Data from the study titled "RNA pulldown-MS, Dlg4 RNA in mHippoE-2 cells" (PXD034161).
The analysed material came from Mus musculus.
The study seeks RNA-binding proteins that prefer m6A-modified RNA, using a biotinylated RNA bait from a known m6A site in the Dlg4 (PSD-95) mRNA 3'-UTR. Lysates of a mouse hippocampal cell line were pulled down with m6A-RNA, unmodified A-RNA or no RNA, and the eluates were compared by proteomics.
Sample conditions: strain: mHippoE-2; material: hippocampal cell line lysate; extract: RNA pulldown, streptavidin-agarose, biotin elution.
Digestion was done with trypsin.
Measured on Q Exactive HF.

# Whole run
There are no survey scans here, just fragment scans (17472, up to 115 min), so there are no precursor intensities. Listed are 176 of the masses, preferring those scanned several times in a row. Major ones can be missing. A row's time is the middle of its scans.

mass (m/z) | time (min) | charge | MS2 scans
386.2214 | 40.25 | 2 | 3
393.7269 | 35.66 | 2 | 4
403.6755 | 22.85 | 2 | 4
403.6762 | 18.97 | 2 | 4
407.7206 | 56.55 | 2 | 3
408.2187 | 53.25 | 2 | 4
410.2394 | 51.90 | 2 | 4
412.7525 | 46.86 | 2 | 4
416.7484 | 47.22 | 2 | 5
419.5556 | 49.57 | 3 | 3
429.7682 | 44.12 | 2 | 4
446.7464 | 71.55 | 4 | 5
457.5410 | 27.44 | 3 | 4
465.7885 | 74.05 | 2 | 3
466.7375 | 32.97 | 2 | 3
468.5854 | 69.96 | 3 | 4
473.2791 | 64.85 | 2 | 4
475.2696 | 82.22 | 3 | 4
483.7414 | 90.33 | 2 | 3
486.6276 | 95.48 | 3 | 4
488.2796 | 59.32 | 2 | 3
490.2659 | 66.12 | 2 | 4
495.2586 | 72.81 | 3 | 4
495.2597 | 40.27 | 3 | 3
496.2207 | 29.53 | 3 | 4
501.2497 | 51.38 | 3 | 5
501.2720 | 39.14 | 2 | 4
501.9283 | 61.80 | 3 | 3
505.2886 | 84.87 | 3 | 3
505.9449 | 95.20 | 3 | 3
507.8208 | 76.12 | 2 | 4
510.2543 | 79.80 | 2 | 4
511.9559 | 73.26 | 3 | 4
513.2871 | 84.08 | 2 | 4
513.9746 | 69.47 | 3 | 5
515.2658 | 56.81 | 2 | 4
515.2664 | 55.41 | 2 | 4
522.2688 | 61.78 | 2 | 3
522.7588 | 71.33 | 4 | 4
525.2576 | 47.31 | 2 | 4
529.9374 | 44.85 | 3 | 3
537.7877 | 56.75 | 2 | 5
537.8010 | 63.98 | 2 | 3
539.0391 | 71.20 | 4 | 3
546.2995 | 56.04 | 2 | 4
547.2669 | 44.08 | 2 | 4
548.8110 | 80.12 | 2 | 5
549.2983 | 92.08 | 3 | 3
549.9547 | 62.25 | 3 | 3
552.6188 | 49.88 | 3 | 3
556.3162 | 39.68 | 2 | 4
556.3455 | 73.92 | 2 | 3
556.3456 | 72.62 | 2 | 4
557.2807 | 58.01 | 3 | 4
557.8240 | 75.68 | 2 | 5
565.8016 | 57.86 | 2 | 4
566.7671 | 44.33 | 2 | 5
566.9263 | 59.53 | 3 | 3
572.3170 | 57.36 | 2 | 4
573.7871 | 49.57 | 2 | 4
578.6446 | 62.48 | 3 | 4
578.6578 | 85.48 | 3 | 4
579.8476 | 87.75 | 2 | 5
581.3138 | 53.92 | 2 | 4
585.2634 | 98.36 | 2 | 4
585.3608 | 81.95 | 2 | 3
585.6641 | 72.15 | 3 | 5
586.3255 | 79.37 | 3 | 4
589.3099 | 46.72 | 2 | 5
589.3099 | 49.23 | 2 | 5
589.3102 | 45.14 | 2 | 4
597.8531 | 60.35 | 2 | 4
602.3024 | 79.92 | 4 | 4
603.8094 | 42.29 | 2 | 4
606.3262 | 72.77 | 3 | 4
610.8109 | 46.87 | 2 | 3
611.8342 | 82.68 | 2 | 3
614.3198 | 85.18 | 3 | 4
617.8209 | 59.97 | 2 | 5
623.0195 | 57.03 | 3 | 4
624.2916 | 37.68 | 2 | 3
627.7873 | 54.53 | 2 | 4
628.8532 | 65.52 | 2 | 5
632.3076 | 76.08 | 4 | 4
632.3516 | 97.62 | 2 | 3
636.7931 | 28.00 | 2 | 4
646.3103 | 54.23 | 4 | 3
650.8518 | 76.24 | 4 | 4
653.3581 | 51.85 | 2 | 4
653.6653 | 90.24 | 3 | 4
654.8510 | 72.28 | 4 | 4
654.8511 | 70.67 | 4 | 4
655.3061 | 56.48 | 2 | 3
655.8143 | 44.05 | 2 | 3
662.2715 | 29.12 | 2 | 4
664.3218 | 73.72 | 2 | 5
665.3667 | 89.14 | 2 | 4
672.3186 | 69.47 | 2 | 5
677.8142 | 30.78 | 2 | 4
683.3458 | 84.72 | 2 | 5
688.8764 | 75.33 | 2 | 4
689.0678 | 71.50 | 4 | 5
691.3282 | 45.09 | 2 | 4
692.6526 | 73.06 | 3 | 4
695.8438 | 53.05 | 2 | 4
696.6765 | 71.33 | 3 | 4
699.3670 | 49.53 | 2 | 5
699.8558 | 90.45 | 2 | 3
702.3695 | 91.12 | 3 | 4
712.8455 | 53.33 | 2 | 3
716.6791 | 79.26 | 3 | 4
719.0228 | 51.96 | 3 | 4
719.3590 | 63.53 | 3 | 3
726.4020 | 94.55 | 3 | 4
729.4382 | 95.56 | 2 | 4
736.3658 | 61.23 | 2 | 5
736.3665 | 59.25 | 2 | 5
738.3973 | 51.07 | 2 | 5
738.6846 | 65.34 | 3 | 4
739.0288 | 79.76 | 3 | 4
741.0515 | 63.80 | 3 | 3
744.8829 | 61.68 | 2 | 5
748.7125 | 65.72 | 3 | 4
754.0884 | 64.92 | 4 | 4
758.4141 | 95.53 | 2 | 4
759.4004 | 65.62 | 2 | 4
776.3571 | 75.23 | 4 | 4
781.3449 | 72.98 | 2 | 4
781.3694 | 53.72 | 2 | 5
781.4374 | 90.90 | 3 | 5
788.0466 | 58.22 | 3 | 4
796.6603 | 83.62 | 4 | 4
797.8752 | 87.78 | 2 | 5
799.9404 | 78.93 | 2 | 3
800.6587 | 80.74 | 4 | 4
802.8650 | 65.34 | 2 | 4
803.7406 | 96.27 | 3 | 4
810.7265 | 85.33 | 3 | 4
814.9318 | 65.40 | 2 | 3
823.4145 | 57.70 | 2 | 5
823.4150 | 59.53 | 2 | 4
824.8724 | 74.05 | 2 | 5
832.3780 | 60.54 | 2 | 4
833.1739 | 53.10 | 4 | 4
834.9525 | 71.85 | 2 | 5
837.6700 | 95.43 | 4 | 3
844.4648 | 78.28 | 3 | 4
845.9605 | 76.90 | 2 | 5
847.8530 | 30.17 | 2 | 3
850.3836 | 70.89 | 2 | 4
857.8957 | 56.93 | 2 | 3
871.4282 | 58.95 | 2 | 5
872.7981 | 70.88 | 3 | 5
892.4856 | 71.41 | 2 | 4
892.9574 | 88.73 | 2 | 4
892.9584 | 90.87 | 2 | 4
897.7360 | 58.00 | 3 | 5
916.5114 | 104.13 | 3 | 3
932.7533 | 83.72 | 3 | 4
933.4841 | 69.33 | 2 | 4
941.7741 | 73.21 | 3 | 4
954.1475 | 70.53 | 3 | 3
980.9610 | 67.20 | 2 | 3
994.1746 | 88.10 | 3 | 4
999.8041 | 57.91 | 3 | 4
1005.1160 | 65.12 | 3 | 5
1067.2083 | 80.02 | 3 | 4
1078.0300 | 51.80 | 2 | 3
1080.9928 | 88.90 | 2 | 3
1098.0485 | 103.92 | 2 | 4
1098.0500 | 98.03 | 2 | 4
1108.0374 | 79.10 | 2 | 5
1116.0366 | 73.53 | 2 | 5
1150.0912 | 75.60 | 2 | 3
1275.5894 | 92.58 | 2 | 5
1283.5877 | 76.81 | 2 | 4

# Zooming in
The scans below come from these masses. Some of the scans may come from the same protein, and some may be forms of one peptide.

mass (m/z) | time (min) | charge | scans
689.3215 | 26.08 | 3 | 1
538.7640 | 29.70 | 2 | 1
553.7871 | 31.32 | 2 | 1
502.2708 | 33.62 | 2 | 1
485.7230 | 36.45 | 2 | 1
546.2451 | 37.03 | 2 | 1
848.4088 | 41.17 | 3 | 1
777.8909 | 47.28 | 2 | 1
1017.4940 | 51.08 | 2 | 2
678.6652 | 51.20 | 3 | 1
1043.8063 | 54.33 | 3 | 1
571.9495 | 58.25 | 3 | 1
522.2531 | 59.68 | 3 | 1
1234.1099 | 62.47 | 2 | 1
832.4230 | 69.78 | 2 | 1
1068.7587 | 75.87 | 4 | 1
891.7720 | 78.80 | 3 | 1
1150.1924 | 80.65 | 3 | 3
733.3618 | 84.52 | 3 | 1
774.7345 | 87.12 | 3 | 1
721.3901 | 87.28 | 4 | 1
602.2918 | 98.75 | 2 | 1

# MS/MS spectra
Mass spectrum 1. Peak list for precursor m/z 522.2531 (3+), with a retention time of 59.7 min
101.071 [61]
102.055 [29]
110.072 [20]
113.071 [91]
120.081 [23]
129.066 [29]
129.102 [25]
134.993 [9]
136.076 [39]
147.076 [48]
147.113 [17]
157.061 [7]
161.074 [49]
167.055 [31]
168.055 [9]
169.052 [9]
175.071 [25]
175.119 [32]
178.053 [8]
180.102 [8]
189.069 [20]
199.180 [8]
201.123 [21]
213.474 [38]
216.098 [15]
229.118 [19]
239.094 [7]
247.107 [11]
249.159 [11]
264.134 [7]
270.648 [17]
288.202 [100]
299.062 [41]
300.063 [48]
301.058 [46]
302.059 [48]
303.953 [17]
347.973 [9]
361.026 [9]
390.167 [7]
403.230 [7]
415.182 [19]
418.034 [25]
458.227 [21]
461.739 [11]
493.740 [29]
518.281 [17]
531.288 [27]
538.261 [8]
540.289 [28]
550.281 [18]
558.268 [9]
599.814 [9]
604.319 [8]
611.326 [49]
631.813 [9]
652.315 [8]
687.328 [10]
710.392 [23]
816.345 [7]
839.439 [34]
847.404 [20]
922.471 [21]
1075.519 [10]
What each peak is: 175.119 y1 +R, 288.202 y2 +L, 403.230 y3 +D, 540.289 y4 +H, 270.648 y4 2+, 611.326 y5 +A, 710.392 y6 +V, 839.439 y7 +E, 493.740 y8 2+ +M(ox), 550.281 y9 2+ +L, 631.813 y10 2+ +Y, 175.071 b2 +SS, 922.471 y8-CH4SO, 461.739 y8-CH4SO 2+, 518.281 y9-CH4SO 2+, 599.814 y10-CH4SO 2+, 687.328 y11-NH3 2+, 157.061 b2-H2O, 147.076 a2, 390.167 LM(ox)E internal, 101.071 immonium Q, 102.055 immonium E, 110.072 immonium H, 136.076 immonium Y
Ranking: {"SSQYLM(ox)EVAHDLR": 0.99}

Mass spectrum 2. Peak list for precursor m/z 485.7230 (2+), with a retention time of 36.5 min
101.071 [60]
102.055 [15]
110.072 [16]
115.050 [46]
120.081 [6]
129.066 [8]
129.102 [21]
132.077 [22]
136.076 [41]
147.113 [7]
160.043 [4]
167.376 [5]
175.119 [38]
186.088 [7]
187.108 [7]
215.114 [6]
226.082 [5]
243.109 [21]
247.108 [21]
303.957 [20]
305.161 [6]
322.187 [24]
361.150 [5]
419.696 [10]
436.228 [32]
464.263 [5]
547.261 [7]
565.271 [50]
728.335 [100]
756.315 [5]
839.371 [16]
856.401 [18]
What each peak is: 175.119 y1 +R, 322.187 y2 +F, 436.228 y3 +N, 565.271 y4 +E, 728.335 y5 +Y, 856.401 y6 +Q, 115.050 b2 +GG, 243.109 b3 +Q, 305.161 y2-NH3, 547.261 y4-H2O, 839.371 y6-NH3, 419.696 y6-H2O 2+, 226.082 b3-NH3, 215.114 a3, 186.088 GQ internal, 101.071 immonium Q, 102.055 immonium E, 120.081 immonium F, 136.076 immonium Y
Ranking: {"GGQYENFR": 0.99}

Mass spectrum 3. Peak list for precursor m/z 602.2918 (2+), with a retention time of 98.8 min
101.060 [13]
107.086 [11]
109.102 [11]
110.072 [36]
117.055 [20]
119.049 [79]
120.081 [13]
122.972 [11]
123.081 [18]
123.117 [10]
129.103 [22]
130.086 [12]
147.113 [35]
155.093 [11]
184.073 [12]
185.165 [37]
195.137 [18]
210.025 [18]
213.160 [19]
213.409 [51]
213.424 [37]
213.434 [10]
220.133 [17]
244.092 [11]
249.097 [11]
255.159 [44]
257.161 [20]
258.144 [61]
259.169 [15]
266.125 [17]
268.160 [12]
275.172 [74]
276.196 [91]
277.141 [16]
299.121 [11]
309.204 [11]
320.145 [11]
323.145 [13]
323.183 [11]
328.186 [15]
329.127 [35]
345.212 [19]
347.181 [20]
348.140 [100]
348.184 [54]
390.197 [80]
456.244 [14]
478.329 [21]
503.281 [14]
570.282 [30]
What each peak is: -
Ranking: no reliable match

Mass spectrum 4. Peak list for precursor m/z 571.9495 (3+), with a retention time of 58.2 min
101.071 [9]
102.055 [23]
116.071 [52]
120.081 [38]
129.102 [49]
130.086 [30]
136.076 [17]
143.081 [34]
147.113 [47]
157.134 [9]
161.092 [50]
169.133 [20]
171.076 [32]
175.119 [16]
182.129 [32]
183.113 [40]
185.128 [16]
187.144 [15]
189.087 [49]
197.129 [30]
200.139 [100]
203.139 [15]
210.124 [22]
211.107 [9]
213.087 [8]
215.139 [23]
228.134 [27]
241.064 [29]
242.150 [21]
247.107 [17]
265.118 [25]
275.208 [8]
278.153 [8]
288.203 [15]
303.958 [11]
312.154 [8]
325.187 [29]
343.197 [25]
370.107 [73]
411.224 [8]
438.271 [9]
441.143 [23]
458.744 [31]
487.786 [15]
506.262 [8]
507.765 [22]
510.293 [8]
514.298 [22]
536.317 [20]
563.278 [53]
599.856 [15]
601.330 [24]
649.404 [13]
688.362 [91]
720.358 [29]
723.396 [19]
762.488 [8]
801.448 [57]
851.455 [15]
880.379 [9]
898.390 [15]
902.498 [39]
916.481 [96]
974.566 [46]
What each peak is: 147.113 y1 +K, 275.208 y2 +K, 536.317 y4 +NF, 649.404 y5 +L, 762.488 y6 +L, 974.566 y8 +PD, 487.786 y8 2+, 189.087 b2 +ST, 129.102 y1-H2O, 130.086 y1-NH3, 171.076 b2-H2O, 161.092 a2, 102.055 immonium E, 120.081 immonium F
Ranking: {"STESSM(ox)TPDLLNFKK": 0.99}
Likely co-fragmented peptide: GALTLSSPEIR, 2+, precursor 572.32. Ions: 175.119 y1, 242.150 b3, 288.203 y2, 343.197 b4, 514.298 y4, 601.330 y5, 688.362 y6, 801.448 y7, 902.498 y8

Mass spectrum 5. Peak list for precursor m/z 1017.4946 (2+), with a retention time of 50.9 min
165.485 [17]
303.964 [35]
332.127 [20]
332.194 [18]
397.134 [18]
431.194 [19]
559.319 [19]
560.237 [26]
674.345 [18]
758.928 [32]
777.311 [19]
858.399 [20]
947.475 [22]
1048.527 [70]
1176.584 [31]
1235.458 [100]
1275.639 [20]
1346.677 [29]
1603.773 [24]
What each peak is: 332.194 y3 +NAK, 559.319 y5 +NL, 674.345 y6 +D, 947.475 y9 +SSV, 1048.527 y10 +T, 1176.584 y11 +Q, 1275.639 y12 +V, 1346.677 y13 +A, 1603.773 y15 +EQ, 332.127 b3 +SPM(ox), 431.194 b4 +V, 560.237 b5 +E, 858.399 b8 +QAV
Ranking: {"SPM(ox)VEQAVQTSSVDNLNAK": 0.99}

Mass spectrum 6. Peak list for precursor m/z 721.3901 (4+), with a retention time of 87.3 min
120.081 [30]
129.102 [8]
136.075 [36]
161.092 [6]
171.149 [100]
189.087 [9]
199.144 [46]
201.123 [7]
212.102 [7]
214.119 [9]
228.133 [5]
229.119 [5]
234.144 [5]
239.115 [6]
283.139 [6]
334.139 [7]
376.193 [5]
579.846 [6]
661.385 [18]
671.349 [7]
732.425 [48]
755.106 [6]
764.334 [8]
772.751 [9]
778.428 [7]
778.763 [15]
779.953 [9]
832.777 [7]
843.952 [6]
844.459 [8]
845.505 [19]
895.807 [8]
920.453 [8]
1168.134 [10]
What each peak is: 234.144 y2 +SK, 661.385 y6, 732.425 y7 +A, 845.505 y8 +L, 843.952 y16 2+, 778.428 y22 3+, 832.777 y23 3+ +Y, 199.144 b2 +VV, 129.102 y1-H2O, 171.149 a2, 161.092 TS-CO internal, 189.087 TS internal, 201.123 VT internal, 212.102 PN internal, 228.133 LN internal, 283.139 PNA internal, 120.081 immonium F, 136.075 immonium Y, 778.763 y22 3+ iso1, 844.459 y16 2+ iso1
Ranking: {"VVTSYPNAVHKPPSGIENFLASLNLSK": 0.90}

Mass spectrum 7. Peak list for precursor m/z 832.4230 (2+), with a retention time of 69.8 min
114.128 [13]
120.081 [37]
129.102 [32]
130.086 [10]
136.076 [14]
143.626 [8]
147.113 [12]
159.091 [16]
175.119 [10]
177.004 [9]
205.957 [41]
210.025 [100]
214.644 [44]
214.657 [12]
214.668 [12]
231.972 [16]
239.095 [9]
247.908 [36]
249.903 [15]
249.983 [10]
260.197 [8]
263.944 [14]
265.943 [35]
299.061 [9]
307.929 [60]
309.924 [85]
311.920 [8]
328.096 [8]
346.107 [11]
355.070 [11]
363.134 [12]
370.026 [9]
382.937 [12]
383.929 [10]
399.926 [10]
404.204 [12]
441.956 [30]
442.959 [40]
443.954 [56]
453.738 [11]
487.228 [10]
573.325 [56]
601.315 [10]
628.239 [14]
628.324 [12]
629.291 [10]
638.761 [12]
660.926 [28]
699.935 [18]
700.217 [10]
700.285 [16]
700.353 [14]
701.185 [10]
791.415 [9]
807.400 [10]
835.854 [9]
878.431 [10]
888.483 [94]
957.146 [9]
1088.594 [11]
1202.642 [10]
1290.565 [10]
What each peak is: 147.113 y1 +K, 260.197 y2 +I, 573.325 y5 +PTD, 888.483 y8 +PAF, 1088.594 y10 +SL, 1202.642 y11 +N, 363.134 b3 +QSM(ox), 129.102 y1-H2O, 130.086 y1-NH3, 346.107 b3-NH3, 629.291 PAFPTD internal, 120.081 immonium F
Ranking: {"QSM(ox)VNSLPAFPTDIK": 0.99}

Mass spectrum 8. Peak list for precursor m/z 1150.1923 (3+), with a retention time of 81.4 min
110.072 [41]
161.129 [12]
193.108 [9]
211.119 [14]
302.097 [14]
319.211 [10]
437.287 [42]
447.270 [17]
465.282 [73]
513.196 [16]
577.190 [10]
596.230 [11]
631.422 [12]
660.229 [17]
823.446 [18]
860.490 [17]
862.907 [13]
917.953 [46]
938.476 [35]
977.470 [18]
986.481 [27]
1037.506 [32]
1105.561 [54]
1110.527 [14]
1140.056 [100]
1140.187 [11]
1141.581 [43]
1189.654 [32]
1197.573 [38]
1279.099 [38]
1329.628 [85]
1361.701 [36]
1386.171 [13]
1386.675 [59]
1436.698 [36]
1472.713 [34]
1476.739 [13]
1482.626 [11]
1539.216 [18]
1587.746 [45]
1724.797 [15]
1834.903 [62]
What each peak is: -
Ranking: not identified

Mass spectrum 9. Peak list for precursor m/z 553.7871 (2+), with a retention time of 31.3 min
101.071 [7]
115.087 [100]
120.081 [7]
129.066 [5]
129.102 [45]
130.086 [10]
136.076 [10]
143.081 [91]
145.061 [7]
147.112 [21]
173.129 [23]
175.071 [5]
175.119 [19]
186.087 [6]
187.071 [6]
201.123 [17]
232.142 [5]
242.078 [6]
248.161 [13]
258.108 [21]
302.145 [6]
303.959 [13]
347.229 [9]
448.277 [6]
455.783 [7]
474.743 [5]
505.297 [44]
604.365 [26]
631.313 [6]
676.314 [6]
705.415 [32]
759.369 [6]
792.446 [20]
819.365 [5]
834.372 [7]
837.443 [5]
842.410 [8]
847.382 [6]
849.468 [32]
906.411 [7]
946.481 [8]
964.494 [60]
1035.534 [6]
What each peak is: 147.112 y1 +K, 248.161 y2 +T, 347.229 y3 +V, 448.277 y4 +T, 505.297 y5 +G, 604.365 y6 +V, 705.415 y7 +T, 792.446 y8 +S, 849.468 y9 +G, 964.494 y10 +D, 1035.534 y11 +A, 143.081 b2 +AA, 258.108 b3 +D, 129.102 y1-H2O, 130.086 y1-NH3, 946.481 y10-H2O, 115.087 a2, 145.061 GS internal, 173.129 TV-CO internal, 187.071 AD internal, 201.123 TV internal
Ranking: {"AADGSTVGTVTK": 0.99}

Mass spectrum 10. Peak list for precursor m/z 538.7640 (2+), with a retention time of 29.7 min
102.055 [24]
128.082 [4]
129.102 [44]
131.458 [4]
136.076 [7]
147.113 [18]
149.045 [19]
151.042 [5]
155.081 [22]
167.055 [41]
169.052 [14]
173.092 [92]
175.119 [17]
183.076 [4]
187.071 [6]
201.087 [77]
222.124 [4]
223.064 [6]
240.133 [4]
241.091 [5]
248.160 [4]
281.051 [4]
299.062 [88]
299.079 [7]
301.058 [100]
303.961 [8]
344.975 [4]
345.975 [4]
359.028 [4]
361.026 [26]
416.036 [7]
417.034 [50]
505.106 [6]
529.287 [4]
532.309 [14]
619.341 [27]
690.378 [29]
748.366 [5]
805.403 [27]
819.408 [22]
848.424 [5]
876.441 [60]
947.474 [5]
What each peak is: 147.113 y1 +K, 248.160 y2 +T, 532.309 y5 +GNL, 619.341 y6 +S, 690.378 y7 +A, 805.403 y8 +D, 876.441 y9 +A, 201.087 b2 +AE, 129.102 y1-H2O, 183.076 b2-H2O, 173.092 a2, 102.055 immonium E
Ranking: {"AEADASGNLTK": 0.99}

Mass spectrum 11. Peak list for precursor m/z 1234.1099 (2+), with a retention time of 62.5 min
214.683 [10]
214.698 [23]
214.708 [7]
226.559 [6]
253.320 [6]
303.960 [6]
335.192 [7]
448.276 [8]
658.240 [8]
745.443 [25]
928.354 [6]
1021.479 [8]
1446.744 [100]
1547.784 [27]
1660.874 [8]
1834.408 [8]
What each peak is: 335.192 y3 +TSK, 448.276 y4 +L, 745.443 y7 +PSL, 1446.744 y14, 1547.784 y15 +T, 1660.874 y16 +L, 1021.479 b11
Ranking: {"NSSSSGSSLLTPQSSSTNPSLLTSK": 0.90}

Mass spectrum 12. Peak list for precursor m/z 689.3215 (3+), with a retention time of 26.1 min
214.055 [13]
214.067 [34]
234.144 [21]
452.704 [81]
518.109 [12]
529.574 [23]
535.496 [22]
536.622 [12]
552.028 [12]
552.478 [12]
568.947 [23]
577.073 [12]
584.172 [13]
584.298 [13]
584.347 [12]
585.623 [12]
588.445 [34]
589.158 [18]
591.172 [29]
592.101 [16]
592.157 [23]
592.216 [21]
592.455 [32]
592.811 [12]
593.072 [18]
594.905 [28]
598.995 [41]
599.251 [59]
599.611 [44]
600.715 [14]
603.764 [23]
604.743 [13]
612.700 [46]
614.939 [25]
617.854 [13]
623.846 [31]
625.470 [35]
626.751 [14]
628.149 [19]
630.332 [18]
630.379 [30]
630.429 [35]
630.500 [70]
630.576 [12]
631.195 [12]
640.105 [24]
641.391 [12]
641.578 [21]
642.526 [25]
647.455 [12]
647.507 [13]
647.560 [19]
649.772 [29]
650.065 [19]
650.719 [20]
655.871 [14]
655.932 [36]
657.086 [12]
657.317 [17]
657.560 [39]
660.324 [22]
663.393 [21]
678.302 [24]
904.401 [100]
What each peak is: 234.144 y2 +SK, 678.302 y7, 904.401 y9 +PE, 452.704 y9 2+, 584.298 b5-H2O
Ranking: {"KKEESTAASETPEGSQGDSK": 0.60}

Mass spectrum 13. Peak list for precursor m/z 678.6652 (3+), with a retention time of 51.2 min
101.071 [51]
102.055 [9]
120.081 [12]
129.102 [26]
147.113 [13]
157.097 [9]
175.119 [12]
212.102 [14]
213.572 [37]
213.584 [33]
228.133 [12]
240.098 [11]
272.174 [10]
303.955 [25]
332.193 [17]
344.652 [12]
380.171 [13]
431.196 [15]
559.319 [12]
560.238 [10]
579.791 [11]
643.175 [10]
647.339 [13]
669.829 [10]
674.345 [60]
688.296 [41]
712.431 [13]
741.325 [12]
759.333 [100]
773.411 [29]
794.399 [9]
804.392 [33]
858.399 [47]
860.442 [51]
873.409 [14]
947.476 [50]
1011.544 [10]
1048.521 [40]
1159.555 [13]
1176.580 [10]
The same neutral mass as scan 5, in a different charge state and at about the same time. The peaks in common include that scan's b5, b8, y3, y5, y6, y9, y10 and y11.
What each peak is: 147.113 y1 +K, 332.193 y3 +NA, 559.319 y5 +NL, 674.345 y6 +D, 773.411 y7 +V, 860.442 y8 +S, 947.476 y9 +S, 1048.521 y10 +T, 1176.580 y11 +Q, 431.196 b4, 560.238 b5 +E, 688.296 b6 +Q, 759.333 b7 +A, 858.399 b8 +V, 129.102 y1-H2O, 1159.555 y11-NH3, 579.791 y11-H2O 2+, 741.325 b7-H2O, 794.399 b8-CH4SO, 157.097 a2, 228.133 VQ internal, 101.071 immonium Q, 102.055 immonium E
Ranking: {"SPM(ox)VEQAVQTSSVDNLNAK": 0.98}

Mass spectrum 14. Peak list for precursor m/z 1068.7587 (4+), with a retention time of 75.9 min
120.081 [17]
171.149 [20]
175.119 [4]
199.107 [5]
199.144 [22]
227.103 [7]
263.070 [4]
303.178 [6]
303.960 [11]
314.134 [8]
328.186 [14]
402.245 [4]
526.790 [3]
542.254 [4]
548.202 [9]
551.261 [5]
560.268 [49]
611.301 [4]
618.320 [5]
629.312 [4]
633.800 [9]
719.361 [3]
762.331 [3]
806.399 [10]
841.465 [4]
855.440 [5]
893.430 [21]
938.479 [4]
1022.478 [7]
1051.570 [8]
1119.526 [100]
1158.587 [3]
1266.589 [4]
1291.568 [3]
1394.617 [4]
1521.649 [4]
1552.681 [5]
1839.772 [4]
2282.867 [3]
What each peak is: 175.119 y1 +R, 303.178 y2 +Q, 402.245 y3 +V, 618.320 y5 +TD, 719.361 y6 +T, 806.399 y7 +S, 893.430 y8 +S, 1022.478 y9 +E, 1119.526 y10 +P, 560.268 y10 2+, 1266.589 y11 +F, 633.800 y11 2+, 1552.681 y28 2+, 199.144 b2 +VV, 328.186 b3 +E, 855.440 b8, 551.261 y10-H2O 2+, 938.479 b9-H2O, 1051.570 b10-H2O, 171.149 a2, 199.107 TP internal, 227.103 EP internal, 263.070 M(ox)D internal, 314.134 EPS internal, 548.202 PSTM(ox)D internal, 629.312 PSETLT internal, 120.081 immonium F
Ranking: {"VVEPSETLTIVSETPTEVHPEPSPSTM(ox)DFPESSTTDVQR": 0.90}

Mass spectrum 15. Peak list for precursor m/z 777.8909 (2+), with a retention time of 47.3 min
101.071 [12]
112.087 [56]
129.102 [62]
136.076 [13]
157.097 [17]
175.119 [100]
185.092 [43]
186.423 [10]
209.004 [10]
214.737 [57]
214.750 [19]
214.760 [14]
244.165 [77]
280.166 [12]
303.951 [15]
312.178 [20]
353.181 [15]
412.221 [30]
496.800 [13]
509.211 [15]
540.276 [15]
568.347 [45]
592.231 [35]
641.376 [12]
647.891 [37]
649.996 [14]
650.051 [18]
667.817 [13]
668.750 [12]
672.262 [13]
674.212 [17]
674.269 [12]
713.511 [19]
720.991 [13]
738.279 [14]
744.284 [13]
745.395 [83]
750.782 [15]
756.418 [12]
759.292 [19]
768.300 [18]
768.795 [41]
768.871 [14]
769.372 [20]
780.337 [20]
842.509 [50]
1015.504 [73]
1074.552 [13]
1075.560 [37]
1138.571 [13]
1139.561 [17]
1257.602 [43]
What each peak is: 244.165 y2 +PK, 568.347 y5 +PNL, 756.418 y7 +ST, 1015.504 y10 +GDS, 1257.602 y12 +NQ, 185.092 b2 +SP, 412.221 b4 +LN, 540.276 b5 +Q, 129.102 y1-H2O, 280.166 b3-H2O, 157.097 a2, 769.372 precursor-NH3 2+, 101.071 immonium Q
Ranking: {"SPLNQGDSSTPNLPK": 0.99}

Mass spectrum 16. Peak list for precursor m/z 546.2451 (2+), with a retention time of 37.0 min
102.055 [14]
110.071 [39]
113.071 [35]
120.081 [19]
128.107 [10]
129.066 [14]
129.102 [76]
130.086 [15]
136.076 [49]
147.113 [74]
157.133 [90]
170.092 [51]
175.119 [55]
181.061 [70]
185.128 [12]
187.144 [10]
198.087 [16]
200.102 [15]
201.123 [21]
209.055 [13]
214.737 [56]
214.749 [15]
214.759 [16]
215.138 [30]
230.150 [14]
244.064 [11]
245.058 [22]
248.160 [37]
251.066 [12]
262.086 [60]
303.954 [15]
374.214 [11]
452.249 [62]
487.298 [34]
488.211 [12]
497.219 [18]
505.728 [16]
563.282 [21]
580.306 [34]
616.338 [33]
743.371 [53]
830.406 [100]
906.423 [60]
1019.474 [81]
What each peak is: 147.113 y1 +K, 248.160 y2 +T, 452.249 y4 +GF, 580.306 y5 +Q, 743.371 y6 +Y, 830.406 y7 +S, 262.086 b2 +NM(ox), 129.102 y1-H2O, 130.086 y1-NH3, 230.150 y2-H2O, 563.282 y5-NH3, 198.087 b2-CH4SO, 245.058 b2-NH3, 120.081 immonium F, 136.076 immonium Y
Ranking: {"NM(ox)SYQGFTK": 0.99}

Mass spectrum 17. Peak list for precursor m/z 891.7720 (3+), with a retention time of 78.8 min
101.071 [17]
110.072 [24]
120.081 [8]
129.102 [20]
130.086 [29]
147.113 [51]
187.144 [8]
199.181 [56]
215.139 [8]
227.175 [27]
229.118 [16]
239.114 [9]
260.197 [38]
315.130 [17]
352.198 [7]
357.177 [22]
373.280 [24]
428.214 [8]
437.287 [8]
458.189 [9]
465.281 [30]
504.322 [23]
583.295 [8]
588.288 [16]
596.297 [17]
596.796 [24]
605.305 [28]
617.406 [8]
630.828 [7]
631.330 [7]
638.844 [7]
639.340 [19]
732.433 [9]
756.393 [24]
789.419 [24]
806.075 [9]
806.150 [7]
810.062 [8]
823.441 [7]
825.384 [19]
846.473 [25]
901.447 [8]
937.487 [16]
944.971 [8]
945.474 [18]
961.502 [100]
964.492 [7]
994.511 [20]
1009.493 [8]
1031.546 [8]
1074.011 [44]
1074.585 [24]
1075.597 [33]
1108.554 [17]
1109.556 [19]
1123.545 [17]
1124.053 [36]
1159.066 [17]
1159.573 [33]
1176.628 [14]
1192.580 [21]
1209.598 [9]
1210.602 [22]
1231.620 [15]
What each peak is: 789.419 y7, 1031.546 y9 +EL, 1231.620 y11 +AE, 944.971 y16 2+, 1009.493 y17 2+ +E, 1074.011 y18 2+ +E, 1123.545 y19 2+ +V, 1159.066 y20 2+ +A, 229.118 b2 +ID, 357.177 b3 +Q, 428.214 b4 +A, 101.071 immonium Q, 1124.053 y19 2+ iso1, 1159.573 y20 2+ iso1
Ranking: {"IDQAVEEWDVEKAEELSNQLATR": 0.90}

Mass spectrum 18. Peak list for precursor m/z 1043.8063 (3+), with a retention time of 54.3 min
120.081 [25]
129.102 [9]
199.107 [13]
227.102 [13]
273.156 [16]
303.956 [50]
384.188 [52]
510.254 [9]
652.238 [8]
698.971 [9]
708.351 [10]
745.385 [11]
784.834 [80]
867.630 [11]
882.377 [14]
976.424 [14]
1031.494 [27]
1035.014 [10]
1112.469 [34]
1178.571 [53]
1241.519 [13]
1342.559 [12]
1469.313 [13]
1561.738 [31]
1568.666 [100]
What each peak is: 510.254 y4, 882.377 y8, 1112.469 y10 +TE, 1241.519 y11 +E, 1342.559 y12 +T, 1568.666 y14 +PE, 784.834 y14 2+, 976.424 y18 2+, 1031.494 b11, 1178.571 b12 +F, 1561.738 b16, 129.102 y1-H2O, 708.351 b15-H2O 2+, 199.107 PT internal, 227.102 PE internal, 384.188 PTGQ internal, 120.081 immonium F
Ranking: {"TGSSTKPAVSDFPTGQPETETEADADAYEK": 0.90}

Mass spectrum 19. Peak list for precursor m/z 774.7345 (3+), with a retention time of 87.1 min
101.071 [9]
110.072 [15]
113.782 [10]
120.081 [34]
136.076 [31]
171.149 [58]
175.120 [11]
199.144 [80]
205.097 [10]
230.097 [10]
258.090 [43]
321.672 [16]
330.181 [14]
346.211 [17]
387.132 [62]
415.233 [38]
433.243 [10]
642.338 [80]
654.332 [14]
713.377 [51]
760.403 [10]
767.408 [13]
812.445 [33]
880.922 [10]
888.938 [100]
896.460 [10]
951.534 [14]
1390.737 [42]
What each peak is: 654.332 y5, 767.408 y6 +I, 951.534 y8 +AL, 1390.737 y12, 760.403 y13 2+ +E, 888.938 y15 2+ +PC(cam), 199.144 b2 +VV, 346.211 b3 +F, 433.243 b4 +S, 415.233 b4-H2O, 171.149 a2, 230.097 PC(cam)-CO internal, 258.090 PC(cam) internal, 387.132 PC(cam)E internal, 101.071 immonium Q, 110.072 immonium H, 120.081 immonium F
Ranking: {"VVFSIPC(cam)EPNLDALIQNQHK": 0.90}

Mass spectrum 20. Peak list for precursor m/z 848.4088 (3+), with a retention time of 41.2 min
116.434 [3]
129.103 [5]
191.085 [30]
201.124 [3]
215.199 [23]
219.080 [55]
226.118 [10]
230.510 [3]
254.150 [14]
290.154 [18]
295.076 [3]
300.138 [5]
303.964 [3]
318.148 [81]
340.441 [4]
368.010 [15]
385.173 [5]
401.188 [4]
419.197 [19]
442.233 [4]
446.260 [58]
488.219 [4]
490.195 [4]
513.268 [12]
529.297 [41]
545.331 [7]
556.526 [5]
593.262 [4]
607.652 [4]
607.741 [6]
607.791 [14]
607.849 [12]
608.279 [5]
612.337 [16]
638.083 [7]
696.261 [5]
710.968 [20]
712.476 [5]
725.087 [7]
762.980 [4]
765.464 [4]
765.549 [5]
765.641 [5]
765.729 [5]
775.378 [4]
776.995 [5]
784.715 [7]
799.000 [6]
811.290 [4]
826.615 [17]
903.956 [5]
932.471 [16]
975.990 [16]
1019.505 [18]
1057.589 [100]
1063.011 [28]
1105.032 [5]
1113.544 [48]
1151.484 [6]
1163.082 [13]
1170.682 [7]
What each peak is: 446.260 y4, 545.331 y5 +V, 1057.589 y10, 529.297 y10 2+, 1170.682 y11 +I, 903.956 y19 2+, 932.471 y20 2+ +G, 975.990 y21 2+ +S, 1019.505 y22 2+ +S, 1063.011 y23 2+ +S, 1113.544 y24 2+ +T, 1163.082 y25 2+ +V, 219.080 b2 +M(ox)A, 318.148 b3 +V, 419.197 b4 +T, 593.262 b6 +SS, 129.103 y1-H2O, 1105.032 y24-NH3 2+, 254.150 b3-CH4SO, 300.138 b3-H2O, 401.188 b4-H2O, 442.233 b5-CH4SO, 488.219 b5-H2O, 191.085 a2, 290.154 a3, 201.124 VT internal, 385.173 PSAE internal, 513.268 PSAEK internal, 612.337 PSAEKV internal
Ranking: {"M(ox)AVTSSSGGSSGSSSSIPSAEKVPTTK": 0.90}

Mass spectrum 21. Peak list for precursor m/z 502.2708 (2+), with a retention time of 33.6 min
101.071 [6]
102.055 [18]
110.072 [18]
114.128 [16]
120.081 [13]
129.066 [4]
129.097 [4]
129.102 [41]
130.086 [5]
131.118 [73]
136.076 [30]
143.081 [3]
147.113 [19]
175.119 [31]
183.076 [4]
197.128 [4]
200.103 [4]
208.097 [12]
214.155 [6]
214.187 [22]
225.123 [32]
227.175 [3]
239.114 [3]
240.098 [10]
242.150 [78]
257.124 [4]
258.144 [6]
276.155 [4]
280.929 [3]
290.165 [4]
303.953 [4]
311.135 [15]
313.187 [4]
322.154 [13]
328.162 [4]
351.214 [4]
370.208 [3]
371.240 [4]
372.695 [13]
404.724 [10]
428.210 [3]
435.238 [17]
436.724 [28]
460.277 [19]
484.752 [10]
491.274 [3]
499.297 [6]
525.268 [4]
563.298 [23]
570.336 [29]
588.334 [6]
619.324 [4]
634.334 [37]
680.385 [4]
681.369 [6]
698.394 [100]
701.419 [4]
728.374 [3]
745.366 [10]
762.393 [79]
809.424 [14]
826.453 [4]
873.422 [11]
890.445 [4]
What each peak is: 175.119 y1 +R, 322.154 y2 +M(ox), 435.238 y3 +L, 563.298 y4 +Q, 634.334 y5 +A, 762.393 y6 +Q, 890.445 y7 +Q, 242.150 b2 +LQ, 370.208 b3 +Q, 371.240 y3-CH4SO, 499.297 y4-CH4SO, 570.336 y5-CH4SO, 698.394 y6-CH4SO, 745.366 y6-NH3, 826.453 y7-CH4SO, 873.422 y7-NH3, 225.123 b2-NH3, 214.155 a2, 313.187 AQL internal, 328.162 QQA internal, 101.071 immonium Q
Ranking: {"LQQAQLM(ox)R": 0.95, "LQQAQM(ox)LR": 0.05}
More than one peptide fits the precursor and some of the fragments.

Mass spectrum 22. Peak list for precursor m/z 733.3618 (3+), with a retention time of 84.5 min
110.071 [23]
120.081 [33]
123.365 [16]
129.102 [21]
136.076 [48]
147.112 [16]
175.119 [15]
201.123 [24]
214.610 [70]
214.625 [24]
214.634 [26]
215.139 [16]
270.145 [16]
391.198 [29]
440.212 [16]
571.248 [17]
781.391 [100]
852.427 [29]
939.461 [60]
What each peak is: 147.112 y1 +K, 571.248 y4 +TC(cam)Y, 781.391 y6 +PL, 391.198 y6 2+, 852.427 y7 +A, 939.461 y8 +S, 129.102 y1-H2O, 215.139 a2, 201.123 SL internal, 136.076 immonium Y
Ranking: {"ELM(ox)GEEILGASLSAPLTC(cam)YK": 0.90}

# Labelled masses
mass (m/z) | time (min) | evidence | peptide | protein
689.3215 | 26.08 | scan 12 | KKEESTAASETPEGSQGDSK (uncertain) | Crebbp, if the peptide is right
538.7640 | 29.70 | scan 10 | AEADASGNLTK | Akap12
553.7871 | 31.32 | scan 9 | AADGSTVGTVTK | Smtn
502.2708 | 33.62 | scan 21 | LQQAQLM(ox)R | Crebbp
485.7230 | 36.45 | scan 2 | GGQYENFR | Zc3h18
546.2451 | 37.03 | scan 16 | NM(ox)SYQGFTK | Lars1
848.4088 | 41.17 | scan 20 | M(ox)AVTSSSGGSSGSSSSIPSAEKVPTTK | Mprip
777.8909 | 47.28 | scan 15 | SPLNQGDSSTPNLPK | Crebbp
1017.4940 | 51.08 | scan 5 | SPM(ox)VEQAVQTSSVDNLNAK | Lsm14b
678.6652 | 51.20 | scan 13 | SPM(ox)VEQAVQTSSVDNLNAK | Lsm14b
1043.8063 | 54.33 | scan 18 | TGSSTKPAVSDFPTGQPETETEADADAYEK | Fam204a
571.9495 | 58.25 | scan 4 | STESSM(ox)TPDLLNFKK | Mprip
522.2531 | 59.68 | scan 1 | SSQYLM(ox)EVAHDLR | Lars1
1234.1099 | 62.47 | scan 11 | NSSSSGSSLLTPQSSSTNPSLLTSK | Cdkn2aip
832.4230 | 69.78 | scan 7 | QSM(ox)VNSLPAFPTDIK | Crebbp
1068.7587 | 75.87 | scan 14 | VVEPSETLTIVSETPTEVHPEPSPSTM(ox)DFPESSTTDVQR | Son
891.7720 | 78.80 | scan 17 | IDQAVEEWDVEKAEELSNQLATR | Fam204a
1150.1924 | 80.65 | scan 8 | unassigned | -
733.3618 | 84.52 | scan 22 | ELM(ox)GEEILGASLSAPLTC(cam)YK | Lars1
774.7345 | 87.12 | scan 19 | VVFSIPC(cam)EPNLDALIQNQHK | Xrn1
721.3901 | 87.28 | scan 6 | VVTSYPNAVHKPPSGIENFLASLNLSK | Xrn1
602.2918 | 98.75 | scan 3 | unassigned | -

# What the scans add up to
- Scans 1, 16 and 22: 3 peptides of Leucine--tRNA ligase, cytoplasmic (Lars1, Q8BMJ2). These scans cover residues 335-343, 353-372 and 900-912 of its 1178 residues.
- Scans 4 and 20: 2 peptides of Myosin phosphatase Rho-interacting protein (Mprip, P97434). These scans cover residues 175-201 and 376-390 of its 1024 residues.
- Scans 6 and 19: 2 peptides of 5'-3' exoribonuclease 1 (Xrn1, P97789). These scans cover residues 887-906 and 1337-1363 of its 1719 residues.
- Scans 7, 15 and 21: 3 peptides of Histone lysine acetyltransferase CREBBP (Crebbp, P45481). These scans cover residues 120-134, 300-314 and 1860-1867 of its 2441 residues. Scan 12 may belong here too.
- Scans 17 and 18: 2 peptides of Protein FAM204A (Fam204a, Q8C6C7). These scans cover residues 41-70 and 161-183 of its 236 residues.